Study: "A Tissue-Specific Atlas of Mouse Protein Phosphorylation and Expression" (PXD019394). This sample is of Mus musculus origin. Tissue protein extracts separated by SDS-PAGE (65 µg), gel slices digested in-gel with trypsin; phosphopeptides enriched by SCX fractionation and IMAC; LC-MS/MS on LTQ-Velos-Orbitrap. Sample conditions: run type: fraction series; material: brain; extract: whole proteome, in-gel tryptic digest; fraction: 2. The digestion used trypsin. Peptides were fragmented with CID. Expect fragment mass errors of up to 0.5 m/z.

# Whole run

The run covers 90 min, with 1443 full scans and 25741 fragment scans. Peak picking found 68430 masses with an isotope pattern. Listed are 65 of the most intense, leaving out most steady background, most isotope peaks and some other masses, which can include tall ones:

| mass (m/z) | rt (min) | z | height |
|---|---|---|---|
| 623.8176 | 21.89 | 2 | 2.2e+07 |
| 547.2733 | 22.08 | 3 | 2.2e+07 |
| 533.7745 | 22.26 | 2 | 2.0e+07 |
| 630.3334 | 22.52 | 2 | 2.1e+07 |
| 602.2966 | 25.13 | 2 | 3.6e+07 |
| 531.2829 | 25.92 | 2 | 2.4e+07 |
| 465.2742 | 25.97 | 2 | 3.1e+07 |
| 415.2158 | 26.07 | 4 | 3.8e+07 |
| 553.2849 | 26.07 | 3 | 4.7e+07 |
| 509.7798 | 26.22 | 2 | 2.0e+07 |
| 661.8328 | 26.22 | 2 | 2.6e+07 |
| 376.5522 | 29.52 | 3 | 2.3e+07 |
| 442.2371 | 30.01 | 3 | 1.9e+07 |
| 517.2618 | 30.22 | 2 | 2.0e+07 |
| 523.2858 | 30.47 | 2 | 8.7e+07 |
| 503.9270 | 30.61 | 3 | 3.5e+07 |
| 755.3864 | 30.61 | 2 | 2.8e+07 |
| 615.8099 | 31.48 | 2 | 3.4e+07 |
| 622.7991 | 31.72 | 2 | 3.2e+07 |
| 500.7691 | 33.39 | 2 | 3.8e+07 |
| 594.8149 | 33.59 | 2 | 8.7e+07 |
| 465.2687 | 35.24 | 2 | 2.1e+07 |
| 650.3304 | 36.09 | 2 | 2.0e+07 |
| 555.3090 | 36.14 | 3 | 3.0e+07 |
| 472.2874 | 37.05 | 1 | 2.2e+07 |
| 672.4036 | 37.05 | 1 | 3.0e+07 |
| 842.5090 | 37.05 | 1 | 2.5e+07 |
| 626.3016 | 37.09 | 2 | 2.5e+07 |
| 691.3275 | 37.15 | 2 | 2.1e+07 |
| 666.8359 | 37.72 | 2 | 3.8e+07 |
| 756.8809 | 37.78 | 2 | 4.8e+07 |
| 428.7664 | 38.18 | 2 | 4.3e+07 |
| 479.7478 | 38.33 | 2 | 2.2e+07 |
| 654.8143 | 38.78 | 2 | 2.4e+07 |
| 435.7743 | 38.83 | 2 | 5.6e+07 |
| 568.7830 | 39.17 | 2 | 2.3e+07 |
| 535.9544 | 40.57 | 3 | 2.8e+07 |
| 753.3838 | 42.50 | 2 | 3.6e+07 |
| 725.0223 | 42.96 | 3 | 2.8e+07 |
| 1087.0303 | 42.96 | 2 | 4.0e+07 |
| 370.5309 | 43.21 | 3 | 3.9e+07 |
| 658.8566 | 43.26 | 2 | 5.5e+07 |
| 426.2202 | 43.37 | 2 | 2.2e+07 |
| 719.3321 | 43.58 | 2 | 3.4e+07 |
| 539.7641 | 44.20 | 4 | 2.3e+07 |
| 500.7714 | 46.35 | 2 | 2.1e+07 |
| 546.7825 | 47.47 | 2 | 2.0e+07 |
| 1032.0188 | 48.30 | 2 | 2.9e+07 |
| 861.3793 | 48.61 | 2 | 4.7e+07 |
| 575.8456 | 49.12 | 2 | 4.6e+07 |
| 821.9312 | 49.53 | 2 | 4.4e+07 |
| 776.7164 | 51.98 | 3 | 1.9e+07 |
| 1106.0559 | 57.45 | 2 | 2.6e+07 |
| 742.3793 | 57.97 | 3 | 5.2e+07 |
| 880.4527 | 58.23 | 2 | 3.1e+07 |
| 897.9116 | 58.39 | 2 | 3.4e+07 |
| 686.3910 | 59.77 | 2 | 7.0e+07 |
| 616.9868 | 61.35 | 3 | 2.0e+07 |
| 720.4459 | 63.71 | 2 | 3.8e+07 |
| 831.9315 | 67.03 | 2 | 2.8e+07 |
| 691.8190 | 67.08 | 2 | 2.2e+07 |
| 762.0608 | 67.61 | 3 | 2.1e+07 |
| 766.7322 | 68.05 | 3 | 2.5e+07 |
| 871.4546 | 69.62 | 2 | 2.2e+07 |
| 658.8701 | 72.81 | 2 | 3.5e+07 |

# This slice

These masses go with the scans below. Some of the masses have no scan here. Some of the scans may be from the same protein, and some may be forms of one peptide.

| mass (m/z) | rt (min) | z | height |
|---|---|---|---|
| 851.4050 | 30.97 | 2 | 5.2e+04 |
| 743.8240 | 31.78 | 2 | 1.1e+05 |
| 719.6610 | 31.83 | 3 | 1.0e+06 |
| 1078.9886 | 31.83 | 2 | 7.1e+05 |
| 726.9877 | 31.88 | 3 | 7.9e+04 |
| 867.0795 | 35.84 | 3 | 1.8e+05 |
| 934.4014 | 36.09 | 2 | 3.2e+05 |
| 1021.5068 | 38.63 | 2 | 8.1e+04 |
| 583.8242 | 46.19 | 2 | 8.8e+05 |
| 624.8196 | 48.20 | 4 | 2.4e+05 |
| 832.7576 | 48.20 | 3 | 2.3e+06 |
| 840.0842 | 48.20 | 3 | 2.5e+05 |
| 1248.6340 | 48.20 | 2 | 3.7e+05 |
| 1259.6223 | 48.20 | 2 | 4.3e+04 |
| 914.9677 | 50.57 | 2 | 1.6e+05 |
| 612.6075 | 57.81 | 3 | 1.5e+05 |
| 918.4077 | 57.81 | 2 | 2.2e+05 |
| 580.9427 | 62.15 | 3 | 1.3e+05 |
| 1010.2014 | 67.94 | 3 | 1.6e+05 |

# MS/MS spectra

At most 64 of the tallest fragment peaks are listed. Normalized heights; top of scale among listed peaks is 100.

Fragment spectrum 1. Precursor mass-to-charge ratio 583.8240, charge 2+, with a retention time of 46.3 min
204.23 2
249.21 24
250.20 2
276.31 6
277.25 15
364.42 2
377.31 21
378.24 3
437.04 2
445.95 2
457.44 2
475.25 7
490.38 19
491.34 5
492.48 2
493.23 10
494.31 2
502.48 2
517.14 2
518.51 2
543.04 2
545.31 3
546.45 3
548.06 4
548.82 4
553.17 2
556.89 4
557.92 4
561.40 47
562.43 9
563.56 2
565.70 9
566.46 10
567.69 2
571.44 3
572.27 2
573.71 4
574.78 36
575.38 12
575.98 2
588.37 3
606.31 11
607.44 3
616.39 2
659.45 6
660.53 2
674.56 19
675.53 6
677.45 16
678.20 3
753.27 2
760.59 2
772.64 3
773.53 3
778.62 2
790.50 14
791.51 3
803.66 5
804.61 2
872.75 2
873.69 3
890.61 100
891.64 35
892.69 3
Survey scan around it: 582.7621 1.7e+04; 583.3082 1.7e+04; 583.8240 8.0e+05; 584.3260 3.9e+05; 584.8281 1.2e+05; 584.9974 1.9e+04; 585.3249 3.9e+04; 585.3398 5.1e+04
Fragment annotation: none
Sequences that fit: no reliable match

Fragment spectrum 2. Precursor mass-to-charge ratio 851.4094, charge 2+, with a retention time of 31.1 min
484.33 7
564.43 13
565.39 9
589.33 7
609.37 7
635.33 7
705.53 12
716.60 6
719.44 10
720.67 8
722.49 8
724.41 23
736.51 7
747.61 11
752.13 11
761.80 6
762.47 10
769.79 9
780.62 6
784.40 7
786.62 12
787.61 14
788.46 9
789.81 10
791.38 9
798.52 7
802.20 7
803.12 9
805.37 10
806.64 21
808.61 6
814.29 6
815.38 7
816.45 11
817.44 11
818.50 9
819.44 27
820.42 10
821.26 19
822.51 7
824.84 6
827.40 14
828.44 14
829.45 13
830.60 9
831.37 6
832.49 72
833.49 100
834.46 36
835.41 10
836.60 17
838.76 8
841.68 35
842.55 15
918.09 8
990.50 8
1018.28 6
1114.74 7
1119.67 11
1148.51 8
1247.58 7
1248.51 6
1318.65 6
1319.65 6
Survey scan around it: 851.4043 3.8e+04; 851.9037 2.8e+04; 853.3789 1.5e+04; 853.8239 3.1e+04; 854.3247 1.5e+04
Fragment annotation:
| m/z | ion |
|---|---|
| 589.33 | y(5) |
| 716.60 | y(13)^2 |
| 747.61 | y(7) |
| 752.13 | y(14)^2 |
| 827.40 | b(8) |
| 990.50 | y(9) |
| 1119.67 | y(10) |
| 1247.58 | y(11) |
| 1248.51 | y(11) 13C |
| 1318.65 | y(12) |
| 1319.65 | y(12) 13C |
Sequences that fit: {"AQALAQEDQSAGEVER": "high"}

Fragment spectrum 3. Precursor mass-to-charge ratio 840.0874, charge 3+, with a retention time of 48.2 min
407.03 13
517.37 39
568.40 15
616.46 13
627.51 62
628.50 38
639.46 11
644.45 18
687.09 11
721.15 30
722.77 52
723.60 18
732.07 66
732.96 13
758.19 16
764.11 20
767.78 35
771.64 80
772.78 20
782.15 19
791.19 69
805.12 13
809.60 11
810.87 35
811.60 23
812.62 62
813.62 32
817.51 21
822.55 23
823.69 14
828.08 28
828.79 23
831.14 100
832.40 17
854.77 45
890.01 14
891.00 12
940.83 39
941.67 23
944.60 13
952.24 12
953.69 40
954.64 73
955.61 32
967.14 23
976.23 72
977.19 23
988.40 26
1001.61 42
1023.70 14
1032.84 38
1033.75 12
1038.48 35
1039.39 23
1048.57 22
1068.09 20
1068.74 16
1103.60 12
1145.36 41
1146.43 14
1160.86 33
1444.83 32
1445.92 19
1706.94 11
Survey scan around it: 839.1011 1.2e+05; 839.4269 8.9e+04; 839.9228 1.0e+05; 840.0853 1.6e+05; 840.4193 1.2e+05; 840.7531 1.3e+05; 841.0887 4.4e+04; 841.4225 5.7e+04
Fragment annotation:
| m/z | ion |
|---|---|
| 407.03 | y(8)^2 |
| 517.37 | y(5) |
| 568.40 | b(6) |
| 616.46 | y(6) |
| 639.46 | b(7) |
| 732.07 | y(14)^2 |
| 767.78 | y(15)^2 |
| 810.87 | y(16)^2 |
| 811.60 | b(9) |
| 812.62 | y(8) |
| 813.62 | y(8) 13C |
| 854.77 | y(17)^2 |
| 890.01 | y(18)^2 |
| 940.83 | y(19)^2 |
| 952.24 | b(20)^2 |
| 967.14 | y(20)-H2O^2 |
| 976.23 | y(20)^2 |
| 1001.61 | b(21)^2 |
| 1023.70 | y(21)-H2O^2 |
| 1032.84 | y(21)^2 |
| 1038.48 | b(12)-H2O |
| 1039.39 | b(12)-H2O 13C |
| 1068.09 | y(22)^2 |
| 1103.60 | y(23)^2 |
| 1160.86 | y(24)^2 |
| 1706.94 | b(18) |
Sequences that fit: {"VVNAAIATASSAPGESEEPVVPSASR, carrying a sodium ion in place of a proton (+21.982 Da) at an undetermined site": "high"}

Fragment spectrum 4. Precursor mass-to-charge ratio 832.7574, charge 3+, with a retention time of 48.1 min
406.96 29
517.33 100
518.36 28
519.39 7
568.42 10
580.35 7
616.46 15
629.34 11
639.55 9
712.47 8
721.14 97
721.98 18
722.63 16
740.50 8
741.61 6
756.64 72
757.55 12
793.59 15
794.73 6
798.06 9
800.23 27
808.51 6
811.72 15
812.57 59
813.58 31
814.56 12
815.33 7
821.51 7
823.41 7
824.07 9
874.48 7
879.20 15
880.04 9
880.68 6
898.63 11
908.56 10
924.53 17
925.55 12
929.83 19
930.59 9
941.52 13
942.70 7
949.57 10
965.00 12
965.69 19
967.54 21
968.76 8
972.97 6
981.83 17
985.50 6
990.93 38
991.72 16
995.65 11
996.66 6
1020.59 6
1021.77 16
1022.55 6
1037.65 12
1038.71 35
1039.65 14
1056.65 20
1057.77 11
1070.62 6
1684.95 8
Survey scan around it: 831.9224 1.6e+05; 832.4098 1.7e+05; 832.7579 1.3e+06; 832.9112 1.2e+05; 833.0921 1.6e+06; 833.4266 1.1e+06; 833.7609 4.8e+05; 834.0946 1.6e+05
Compared with scan 3, the neutral mass is about 21.99 Da lighter. The peaks in common include scan 3's b(6), b(7), y(5), y(6), y(8) and y(8)^2. Moved by the same mass, divided by the ion's charge: that scan's b(18) to 1684.95, b(21)^2 to 990.93, y(14)^2 to 721.14, y(15)^2 to 756.64, y(16)^2 to 800.23.
Fragment annotation:
| m/z | ion |
|---|---|
| 406.96 | y(8)^2 |
| 517.33 | y(5) |
| 518.36 | y(5) 13C |
| 568.42 | b(6) |
| 616.46 | y(6) |
| 639.55 | b(7) |
| 721.14 | y(14)^2 |
| 740.50 | b(8) |
| 756.64 | y(15)^2 |
| 793.59 | b(9)-H2O |
| 794.73 | b(9)-H2O 13C |
| 800.23 | y(16)^2 |
| 812.57 | y(8) |
| 813.58 | y(8) 13C |
| 879.20 | y(18)^2 |
| 880.68 | b(10)-H2O |
| 898.63 | b(10) |
| 924.53 | y(9)-NH3 |
| 925.55 | y(9)-NH3 13C |
| 929.83 | y(19)^2 |
| 941.52 | y(9) |
| 942.70 | y(9) 13C |
| 965.00 | y(20)^2 |
| 967.54 | b(11)-H2O |
| 981.83 | b(21)-H2O^2 |
| 985.50 | b(11) |
| 990.93 | b(21)^2 |
| 1021.77 | y(21)^2 |
| 1038.71 | b(12)-H2O or b(22)^2 |
| 1056.65 | b(12) |
| 1057.77 | b(12) 13C |
| 1070.62 | y(10) |
| 1684.95 | b(18) |
Sequences that fit: {"VVNAAIATASSAPGESEEPVVPSASR": "very high"}

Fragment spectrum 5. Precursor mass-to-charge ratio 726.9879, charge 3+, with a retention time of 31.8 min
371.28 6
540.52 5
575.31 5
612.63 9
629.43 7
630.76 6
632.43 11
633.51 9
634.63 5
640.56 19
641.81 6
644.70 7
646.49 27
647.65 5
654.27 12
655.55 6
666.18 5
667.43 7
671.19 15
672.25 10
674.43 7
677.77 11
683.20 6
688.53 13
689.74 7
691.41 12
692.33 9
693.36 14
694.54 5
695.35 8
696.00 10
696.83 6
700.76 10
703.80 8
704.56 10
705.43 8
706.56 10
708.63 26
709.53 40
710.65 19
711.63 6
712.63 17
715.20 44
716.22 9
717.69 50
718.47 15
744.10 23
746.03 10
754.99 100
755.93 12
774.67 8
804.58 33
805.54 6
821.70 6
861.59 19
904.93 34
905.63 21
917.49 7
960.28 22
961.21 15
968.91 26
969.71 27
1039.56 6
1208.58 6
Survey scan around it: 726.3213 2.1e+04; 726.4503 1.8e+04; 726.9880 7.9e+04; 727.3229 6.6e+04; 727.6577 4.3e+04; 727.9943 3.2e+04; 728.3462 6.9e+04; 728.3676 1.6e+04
Fragment annotation:
| m/z | ion |
|---|---|
| 371.28 | b(3) |
| 630.76 | y(14)^2 |
| 632.43 | y(6) |
| 654.27 | b(6)-NH3 |
| 671.19 | b(6) |
| 688.53 | b(14)^2 |
| 706.56 | y(15)^2 |
| 746.03 | y(16)-H2O^2 |
| 754.99 | y(16)^2 |
| 804.58 | y(17)^2 or y(8) |
| 861.59 | y(18)^2 |
| 904.93 | y(19)^2 |
| 968.91 | y(20)^2 |
Sequences that fit: {"LEQSNVPEGPGSGTGDESSGPR and a sodium ion in place of a proton (+21.982 Da), position not fixed by the fragments": "low"}

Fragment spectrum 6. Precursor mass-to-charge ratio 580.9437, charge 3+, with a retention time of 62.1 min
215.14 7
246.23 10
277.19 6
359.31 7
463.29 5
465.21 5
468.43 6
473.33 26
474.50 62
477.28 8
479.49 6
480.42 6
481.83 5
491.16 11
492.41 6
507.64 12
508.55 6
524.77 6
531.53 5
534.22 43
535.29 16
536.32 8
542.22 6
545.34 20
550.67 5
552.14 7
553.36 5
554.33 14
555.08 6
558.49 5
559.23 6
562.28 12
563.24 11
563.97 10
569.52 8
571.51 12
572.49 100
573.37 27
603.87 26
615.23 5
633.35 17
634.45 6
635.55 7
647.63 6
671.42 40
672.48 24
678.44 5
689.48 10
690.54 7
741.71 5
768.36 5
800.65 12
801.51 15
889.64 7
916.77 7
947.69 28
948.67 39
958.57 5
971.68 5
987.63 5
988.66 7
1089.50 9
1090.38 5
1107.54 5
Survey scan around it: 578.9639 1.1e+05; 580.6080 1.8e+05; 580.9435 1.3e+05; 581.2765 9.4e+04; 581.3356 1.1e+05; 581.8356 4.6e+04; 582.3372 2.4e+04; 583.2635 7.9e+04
Fragment annotation:
| m/z | ion |
|---|---|
| 633.35 | y(5) |
| 634.45 | y(5) 13C |
| 768.36 | b(7) |
| 801.51 | y(7)-H2O |
Sequences that fit: {"PGPSQWDGPEGPEFLK": "very low", "FNSVSC(+57.02)SDPLVSSWR": "very low"}
More than one peptide fits the precursor and some of the fragments.

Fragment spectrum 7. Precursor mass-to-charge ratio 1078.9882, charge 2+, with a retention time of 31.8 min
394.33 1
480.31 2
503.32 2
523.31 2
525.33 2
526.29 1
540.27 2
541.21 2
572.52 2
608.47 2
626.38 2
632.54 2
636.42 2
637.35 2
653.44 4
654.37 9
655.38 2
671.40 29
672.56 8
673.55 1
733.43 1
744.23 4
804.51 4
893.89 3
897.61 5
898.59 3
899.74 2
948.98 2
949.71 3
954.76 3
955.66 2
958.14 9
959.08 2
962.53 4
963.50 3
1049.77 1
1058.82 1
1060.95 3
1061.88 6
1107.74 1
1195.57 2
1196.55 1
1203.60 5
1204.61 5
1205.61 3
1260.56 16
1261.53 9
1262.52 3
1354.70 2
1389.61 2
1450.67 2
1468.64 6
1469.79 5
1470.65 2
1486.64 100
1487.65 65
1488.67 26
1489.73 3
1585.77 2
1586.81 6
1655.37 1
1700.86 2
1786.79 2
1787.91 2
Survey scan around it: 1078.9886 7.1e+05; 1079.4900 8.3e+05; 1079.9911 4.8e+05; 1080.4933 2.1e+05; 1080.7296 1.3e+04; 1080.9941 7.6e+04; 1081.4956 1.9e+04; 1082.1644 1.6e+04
Fragment annotation:
| m/z | ion |
|---|---|
| 653.44 | b(6)-H2O |
| 654.37 | b(6)-NH3 |
| 655.38 | b(6)-NH3 13C |
| 671.40 | b(6) |
| 672.56 | b(6) 13C |
| 744.23 | y(16)^2 |
| 804.51 | y(8) |
| 893.89 | y(19)^2 |
| 897.61 | b(8) |
| 898.59 | b(8) 13C |
| 954.76 | b(9) |
| 955.66 | b(9) 13C |
| 958.14 | y(20)^2 |
| 962.53 | y(10) |
| 963.50 | y(10) 13C |
| 1195.57 | b(12) |
| 1196.55 | b(12) 13C |
| 1203.60 | y(13) |
| 1260.56 | y(14) |
| 1261.53 | y(14) 13C |
| 1468.64 | y(16)-H2O |
| 1486.64 | y(16) |
| 1487.65 | y(16) 13C |
| 1585.77 | y(17) |
Sequences that fit: {"LEQSNVPEGPGSGTGDESSGPR": "very high"}

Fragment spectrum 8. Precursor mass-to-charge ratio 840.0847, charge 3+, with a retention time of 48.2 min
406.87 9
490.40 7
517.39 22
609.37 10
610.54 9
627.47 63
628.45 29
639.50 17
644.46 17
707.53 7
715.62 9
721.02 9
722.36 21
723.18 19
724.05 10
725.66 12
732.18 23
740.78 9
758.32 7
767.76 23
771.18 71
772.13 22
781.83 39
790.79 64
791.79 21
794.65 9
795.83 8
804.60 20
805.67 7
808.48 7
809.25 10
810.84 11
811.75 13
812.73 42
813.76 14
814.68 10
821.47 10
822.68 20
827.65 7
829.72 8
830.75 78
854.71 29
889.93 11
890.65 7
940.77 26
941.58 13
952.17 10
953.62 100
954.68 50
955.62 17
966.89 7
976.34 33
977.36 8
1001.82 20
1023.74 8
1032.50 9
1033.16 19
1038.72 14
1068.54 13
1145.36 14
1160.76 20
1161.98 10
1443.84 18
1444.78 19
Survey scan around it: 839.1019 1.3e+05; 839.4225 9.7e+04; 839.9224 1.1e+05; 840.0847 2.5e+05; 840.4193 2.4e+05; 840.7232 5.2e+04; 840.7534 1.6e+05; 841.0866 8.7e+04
The same precursor as scan 3 and at about the same time. A modification may sit on another residue here, which would move the fragments between the two sites. The peaks in common include scan 3's y(15)^2, y(16)^2, y(17)^2, y(18)^2, y(19)^2, y(20)^2, y(21)^2 and y(24)^2.
Fragment annotation:
| m/z | ion |
|---|---|
| 517.39 | y(5) |
| 639.50 | b(7) |
| 722.36 | b(8)-H2O |
| 732.18 | y(14)^2 |
| 758.32 | y(15)-H2O^2 |
| 767.76 | y(15)^2 |
| 810.84 | y(16)^2 |
| 812.73 | y(8) |
| 813.76 | y(8) 13C |
| 854.71 | y(17)^2 |
| 889.93 | y(18)^2 |
| 940.77 | y(19)^2 |
| 952.17 | b(20)^2 |
| 966.89 | y(20)-H2O^2 |
| 976.34 | y(20)^2 |
| 1001.82 | b(21)^2 |
| 1032.50 | y(21)^2 |
| 1160.76 | y(24)^2 |
Sequences that fit: {"VVNAAIATASSAPGESEEPVVPSASR and a sodium ion in place of a proton (+21.982 Da), position not fixed by the fragments": "high"}

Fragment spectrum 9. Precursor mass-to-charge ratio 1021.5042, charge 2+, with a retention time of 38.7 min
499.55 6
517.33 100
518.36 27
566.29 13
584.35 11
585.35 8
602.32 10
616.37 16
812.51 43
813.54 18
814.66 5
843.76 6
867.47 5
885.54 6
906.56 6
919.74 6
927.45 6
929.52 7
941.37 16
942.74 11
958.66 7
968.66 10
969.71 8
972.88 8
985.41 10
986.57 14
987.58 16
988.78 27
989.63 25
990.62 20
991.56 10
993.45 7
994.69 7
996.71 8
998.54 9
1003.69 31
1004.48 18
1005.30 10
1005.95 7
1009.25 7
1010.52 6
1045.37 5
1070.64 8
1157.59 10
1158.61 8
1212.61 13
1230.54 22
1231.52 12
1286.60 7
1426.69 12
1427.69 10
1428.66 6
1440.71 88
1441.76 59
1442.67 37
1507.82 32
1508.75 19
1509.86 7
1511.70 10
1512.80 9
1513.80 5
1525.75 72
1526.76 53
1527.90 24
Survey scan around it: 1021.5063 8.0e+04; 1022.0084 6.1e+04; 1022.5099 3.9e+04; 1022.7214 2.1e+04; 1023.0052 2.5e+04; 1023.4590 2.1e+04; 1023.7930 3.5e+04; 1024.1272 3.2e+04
Relative to scan 4, the neutral mass is about 454.26 Da lighter. Recurring here: scan 4's y(5), y(6), y(8), y(9), y(10) and y(19)^2. Shifted by that mass: that scan's b(12) to 602.32 (b(7) here), b(18) to 1230.54 (b(13) here).
Fragment annotation:
| m/z | ion |
|---|---|
| 517.33 | y(5) |
| 518.36 | y(5) 13C |
| 584.35 | b(7)-H2O |
| 602.32 | b(7) |
| 616.37 | y(6) |
| 812.51 | y(8) |
| 813.54 | y(8) 13C |
| 867.47 | b(10)-H2O |
| 885.54 | b(10) |
| 929.52 | y(19)^2 |
| 941.37 | y(9) |
| 1070.64 | y(10) |
| 1157.59 | y(11) |
| 1158.61 | y(11) 13C |
| 1212.61 | b(13)-H2O |
| 1230.54 | b(13) |
| 1231.52 | b(13) 13C |
| 1286.60 | y(12) |
| 1426.69 | b(15) |
| 1427.69 | b(15) 13C |
| 1440.71 | y(14) |
| 1441.76 | y(14) 13C |
| 1507.82 | b(16)-H2O |
| 1508.75 | b(16)-H2O 13C |
| 1511.70 | y(15) |
| 1512.80 | y(15) 13C |
| 1525.75 | b(16) |
| 1526.76 | b(16) 13C |
Sequences that fit: {"IATASSAPGESEEPVVPSASR": "very high"}

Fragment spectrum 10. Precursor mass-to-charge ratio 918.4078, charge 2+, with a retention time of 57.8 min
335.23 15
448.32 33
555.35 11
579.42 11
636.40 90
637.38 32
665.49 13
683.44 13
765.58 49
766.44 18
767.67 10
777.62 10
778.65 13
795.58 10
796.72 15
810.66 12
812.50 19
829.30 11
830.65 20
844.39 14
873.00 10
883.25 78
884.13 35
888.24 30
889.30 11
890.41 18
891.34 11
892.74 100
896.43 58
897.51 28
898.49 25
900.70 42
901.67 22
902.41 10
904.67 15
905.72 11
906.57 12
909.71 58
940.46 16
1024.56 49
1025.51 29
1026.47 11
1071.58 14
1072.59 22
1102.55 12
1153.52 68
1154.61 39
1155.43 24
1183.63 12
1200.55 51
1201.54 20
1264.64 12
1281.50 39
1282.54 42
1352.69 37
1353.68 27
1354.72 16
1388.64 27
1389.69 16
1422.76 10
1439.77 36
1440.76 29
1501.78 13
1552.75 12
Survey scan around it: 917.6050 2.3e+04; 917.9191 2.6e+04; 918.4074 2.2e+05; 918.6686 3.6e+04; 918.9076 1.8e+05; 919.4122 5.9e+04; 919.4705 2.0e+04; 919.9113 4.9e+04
Fragment annotation:
| m/z | ion |
|---|---|
| 335.23 | y(2) |
| 448.32 | y(3) |
| 555.35 | b(6) |
| 579.42 | y(4) |
| 636.40 | y(5) |
| 637.38 | y(5) 13C |
| 665.49 | b(7)-H2O |
| 683.44 | b(7) |
| 765.58 | y(6) |
| 766.44 | y(6) 13C |
| 812.50 | b(8) |
| 896.43 | y(7) |
| 897.51 | y(7) 13C |
| 909.71 | precursor-H2O^2 |
| 940.46 | b(9) |
| 1024.56 | y(8) |
| 1025.51 | y(8) 13C |
| 1071.58 | b(10) |
| 1153.52 | y(9) |
| 1154.61 | y(9) 13C |
| 1183.63 | b(11)-NH3 |
| 1200.55 | b(11) |
| 1201.54 | b(11) 13C |
| 1264.64 | y(10)-NH3 |
| 1281.50 | y(10) |
| 1352.69 | y(11) |
| 1353.68 | y(11) 13C |
| 1388.64 | b(13) |
| 1389.69 | b(13) 13C |
| 1439.77 | y(12) |
| 1440.76 | y(12) 13C |
| 1501.78 | b(14) |
| 1552.75 | y(13) |
Sequences that fit: {"GPELSAQEQMEGMLC(+57.02)R": "very high"}

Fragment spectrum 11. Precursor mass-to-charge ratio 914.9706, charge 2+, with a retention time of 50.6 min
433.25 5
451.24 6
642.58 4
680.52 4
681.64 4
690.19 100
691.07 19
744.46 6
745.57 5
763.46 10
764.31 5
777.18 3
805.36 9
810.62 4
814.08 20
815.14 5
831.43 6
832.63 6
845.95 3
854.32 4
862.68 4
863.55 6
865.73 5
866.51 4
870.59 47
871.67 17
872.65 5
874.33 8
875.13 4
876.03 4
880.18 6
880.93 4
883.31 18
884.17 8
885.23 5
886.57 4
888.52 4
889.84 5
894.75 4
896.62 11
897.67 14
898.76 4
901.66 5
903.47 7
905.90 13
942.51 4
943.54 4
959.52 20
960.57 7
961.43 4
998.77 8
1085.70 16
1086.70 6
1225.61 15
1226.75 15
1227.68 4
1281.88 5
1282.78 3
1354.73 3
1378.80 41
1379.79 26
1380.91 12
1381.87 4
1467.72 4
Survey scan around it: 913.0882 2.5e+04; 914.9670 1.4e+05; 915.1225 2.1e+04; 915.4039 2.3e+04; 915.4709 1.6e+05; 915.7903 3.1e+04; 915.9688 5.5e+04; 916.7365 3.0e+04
Fragment annotation:
| m/z | ion |
|---|---|
| 433.25 | b(4)-H2O |
| 451.24 | b(4) |
| 690.19 | y(13)^2 |
| 744.46 | b(7) |
| 763.46 | y(14)^2 |
| 814.08 | y(15)^2 |
| 831.43 | b(8) |
| 870.59 | y(8) |
| 871.67 | y(8) 13C |
| 905.90 | precursor-H2O^2 |
| 942.51 | b(9)-NH3 |
| 959.52 | b(9) |
| 960.57 | b(9) 13C |
| 998.77 | y(9) |
| 1085.70 | y(10) |
| 1086.70 | y(10) 13C |
| 1225.61 | b(12)-NH3 |
| 1281.88 | y(12) |
| 1282.78 | y(12) 13C |
| 1378.80 | y(13) |
| 1379.79 | y(13) 13C |
Sequences that fit: {"AMTM(+15.99)PPVSQPEGSIVLR": "high"}

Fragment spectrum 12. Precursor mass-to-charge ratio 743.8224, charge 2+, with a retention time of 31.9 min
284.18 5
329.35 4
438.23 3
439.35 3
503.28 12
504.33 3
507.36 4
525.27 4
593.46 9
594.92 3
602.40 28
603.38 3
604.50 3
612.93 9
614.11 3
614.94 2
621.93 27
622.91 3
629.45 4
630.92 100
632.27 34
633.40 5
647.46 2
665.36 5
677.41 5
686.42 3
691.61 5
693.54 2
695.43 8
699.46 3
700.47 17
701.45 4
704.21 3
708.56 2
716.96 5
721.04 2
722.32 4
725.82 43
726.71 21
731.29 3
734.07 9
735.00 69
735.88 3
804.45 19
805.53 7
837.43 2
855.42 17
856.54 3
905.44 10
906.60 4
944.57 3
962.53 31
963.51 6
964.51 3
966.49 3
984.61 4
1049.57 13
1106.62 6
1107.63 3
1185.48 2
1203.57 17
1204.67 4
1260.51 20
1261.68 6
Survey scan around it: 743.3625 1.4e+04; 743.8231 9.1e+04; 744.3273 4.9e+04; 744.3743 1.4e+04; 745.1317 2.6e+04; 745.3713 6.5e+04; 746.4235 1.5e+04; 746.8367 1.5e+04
Relative to scan 7, this peptide measures about 670.33 Da lighter. Shared peaks include that scan's y(8), y(10), y(13) and y(14). Moved by the same mass: that scan's b(9) to 284.18 (b(3) here), b(12) to 525.27 (b(6) here).
Fragment annotation:
| m/z | ion |
|---|---|
| 284.18 | b(3) |
| 329.35 | y(3) |
| 438.23 | b(5) |
| 503.28 | y(5) |
| 504.33 | y(5) 13C |
| 507.36 | b(6)-H2O |
| 525.27 | b(6) |
| 593.46 | y(13)-H2O^2 |
| 602.40 | y(13)^2 |
| 621.93 | y(14)-H2O^2 |
| 630.92 | y(14)^2 |
| 632.27 | y(6) |
| 633.40 | y(6) 13C |
| 665.36 | b(8)-H2O |
| 695.43 | y(15)^2 |
| 722.32 | b(9)-H2O |
| 735.00 | precursor-H2O^2 |
| 804.45 | y(8) |
| 805.53 | y(8) 13C |
| 837.43 | b(10)-H2O |
| 855.42 | b(10) |
| 856.54 | b(10) 13C |
| 905.44 | y(9) |
| 906.60 | y(9) 13C |
| 944.57 | y(10)-H2O |
| 962.53 | y(10) |
| 963.51 | y(10) 13C |
| 966.49 | b(11)-H2O |
| 984.61 | b(11) |
| 1049.57 | y(11) |
| 1106.62 | y(12) |
| 1107.63 | y(12) 13C |
| 1185.48 | y(13)-H2O |
| 1203.57 | y(13) |
| 1204.67 | y(13) 13C |
| 1260.51 | y(14) |
| 1261.68 | y(14) 13C |
Sequences that fit: {"PEGPGSGTGDESSGPR": "very high"}

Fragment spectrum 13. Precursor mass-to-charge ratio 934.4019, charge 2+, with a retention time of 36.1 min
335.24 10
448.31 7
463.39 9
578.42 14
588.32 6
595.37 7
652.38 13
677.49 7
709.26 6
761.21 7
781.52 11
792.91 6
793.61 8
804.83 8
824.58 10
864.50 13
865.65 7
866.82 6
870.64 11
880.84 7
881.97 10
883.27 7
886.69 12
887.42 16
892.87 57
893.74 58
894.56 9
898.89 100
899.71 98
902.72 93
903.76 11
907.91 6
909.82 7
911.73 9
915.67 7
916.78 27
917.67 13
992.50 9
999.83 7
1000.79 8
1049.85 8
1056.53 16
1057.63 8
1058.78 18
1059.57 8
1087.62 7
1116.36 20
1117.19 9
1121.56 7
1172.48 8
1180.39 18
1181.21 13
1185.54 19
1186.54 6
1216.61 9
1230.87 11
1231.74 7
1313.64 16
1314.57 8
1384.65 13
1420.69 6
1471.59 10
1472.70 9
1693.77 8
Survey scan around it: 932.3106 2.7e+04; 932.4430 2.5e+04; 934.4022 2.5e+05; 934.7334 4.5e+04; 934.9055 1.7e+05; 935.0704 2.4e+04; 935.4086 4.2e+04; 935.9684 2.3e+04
Relative to scan 10, the neutral mass is about 31.99 Da heavier. The peaks in common include scan 10's y(2) and y(3). Shifted by that mass: that scan's b(13) to 1420.69, y(8) to 1056.53, y(9) to 1185.54, y(10) to 1313.64, y(11) to 1384.65.
Fragment annotation:
| m/z | ion |
|---|---|
| 335.24 | y(2) |
| 448.31 | y(3) |
| 578.42 | y(4)-NH3 |
| 595.37 | y(4) |
| 652.38 | y(5) |
| 781.52 | y(6) |
| 792.91 | y(13)^2 |
| 1056.53 | y(8) |
| 1057.63 | y(8) 13C |
| 1087.62 | b(10) |
| 1185.54 | y(9) |
| 1186.54 | y(9) 13C |
| 1216.61 | b(11) |
| 1313.64 | y(10) |
| 1314.57 | y(10) 13C |
| 1384.65 | y(11) |
| 1420.69 | b(13) |
| 1471.59 | y(12) |
| 1472.70 | y(12) 13C |
| 1693.77 | b(15) |
Sequences that fit: {"GPELSAQEQM(+15.99)EGM(+15.99)LC(+57.02)R": "high"}

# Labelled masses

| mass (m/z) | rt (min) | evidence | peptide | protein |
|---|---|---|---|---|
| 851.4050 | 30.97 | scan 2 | AQALAQEDQSAGEVER | Sptbn2 |
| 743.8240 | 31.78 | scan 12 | PEGPGSGTGDESSGPR | Sptbn2 |
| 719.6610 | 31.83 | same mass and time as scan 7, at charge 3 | LEQSNVPEGPGSGTGDESSGPR | Sptbn2 |
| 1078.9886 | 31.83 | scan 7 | LEQSNVPEGPGSGTGDESSGPR | Sptbn2 |
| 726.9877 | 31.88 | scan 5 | LEQSNVPEGPGSGTGDESSGPR plus a sodium ion in place of a proton (+21.982 Da), site not determined (only a guess) | Sptbn2, if the peptide is right |
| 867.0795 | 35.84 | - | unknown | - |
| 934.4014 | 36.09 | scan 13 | GPELSAQEQM(+15.99)EGM(+15.99)LC(+57.02)R | Sptbn2 |
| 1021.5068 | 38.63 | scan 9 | IATASSAPGESEEPVVPSASR | Sptbn2 |
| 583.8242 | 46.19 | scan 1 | unknown | - |
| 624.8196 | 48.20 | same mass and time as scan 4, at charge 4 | VVNAAIATASSAPGESEEPVVPSASR | Sptbn2 |
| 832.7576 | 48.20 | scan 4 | VVNAAIATASSAPGESEEPVVPSASR | Sptbn2 |
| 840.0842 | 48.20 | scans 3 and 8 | VVNAAIATASSAPGESEEPVVPSASR with a sodium ion in place of a proton (+21.982 Da); the site is not settled | Sptbn2 |
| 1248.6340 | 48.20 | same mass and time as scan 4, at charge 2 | VVNAAIATASSAPGESEEPVVPSASR | Sptbn2 |
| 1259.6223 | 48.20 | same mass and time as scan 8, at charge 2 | VVNAAIATASSAPGESEEPVVPSASR with a sodium ion in place of a proton (+21.982 Da); the site is not settled | Sptbn2 |
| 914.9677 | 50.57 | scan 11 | AMTM(+15.99)PPVSQPEGSIVLR | Sptbn2 |
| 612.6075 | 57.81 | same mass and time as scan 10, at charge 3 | GPELSAQEQMEGMLC(+57.02)R | Sptbn2 |
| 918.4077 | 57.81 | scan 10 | GPELSAQEQMEGMLC(+57.02)R | Sptbn2 |
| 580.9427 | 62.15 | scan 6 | PGPSQWDGPEGPEFLK (only a guess) | - |
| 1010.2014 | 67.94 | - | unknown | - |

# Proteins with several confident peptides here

- Scans 2, 3, 4, 7, 8, 9, 10, 11, 12 and 13: 7 peptides of Spectrin beta chain (Sptbn2, Q68FG2). These scans cover residues 1446-1461, 2158-2179, 2212-2227, 2322-2347 and 2352-2368 of its 2388 residues. Scan 5 may belong here too.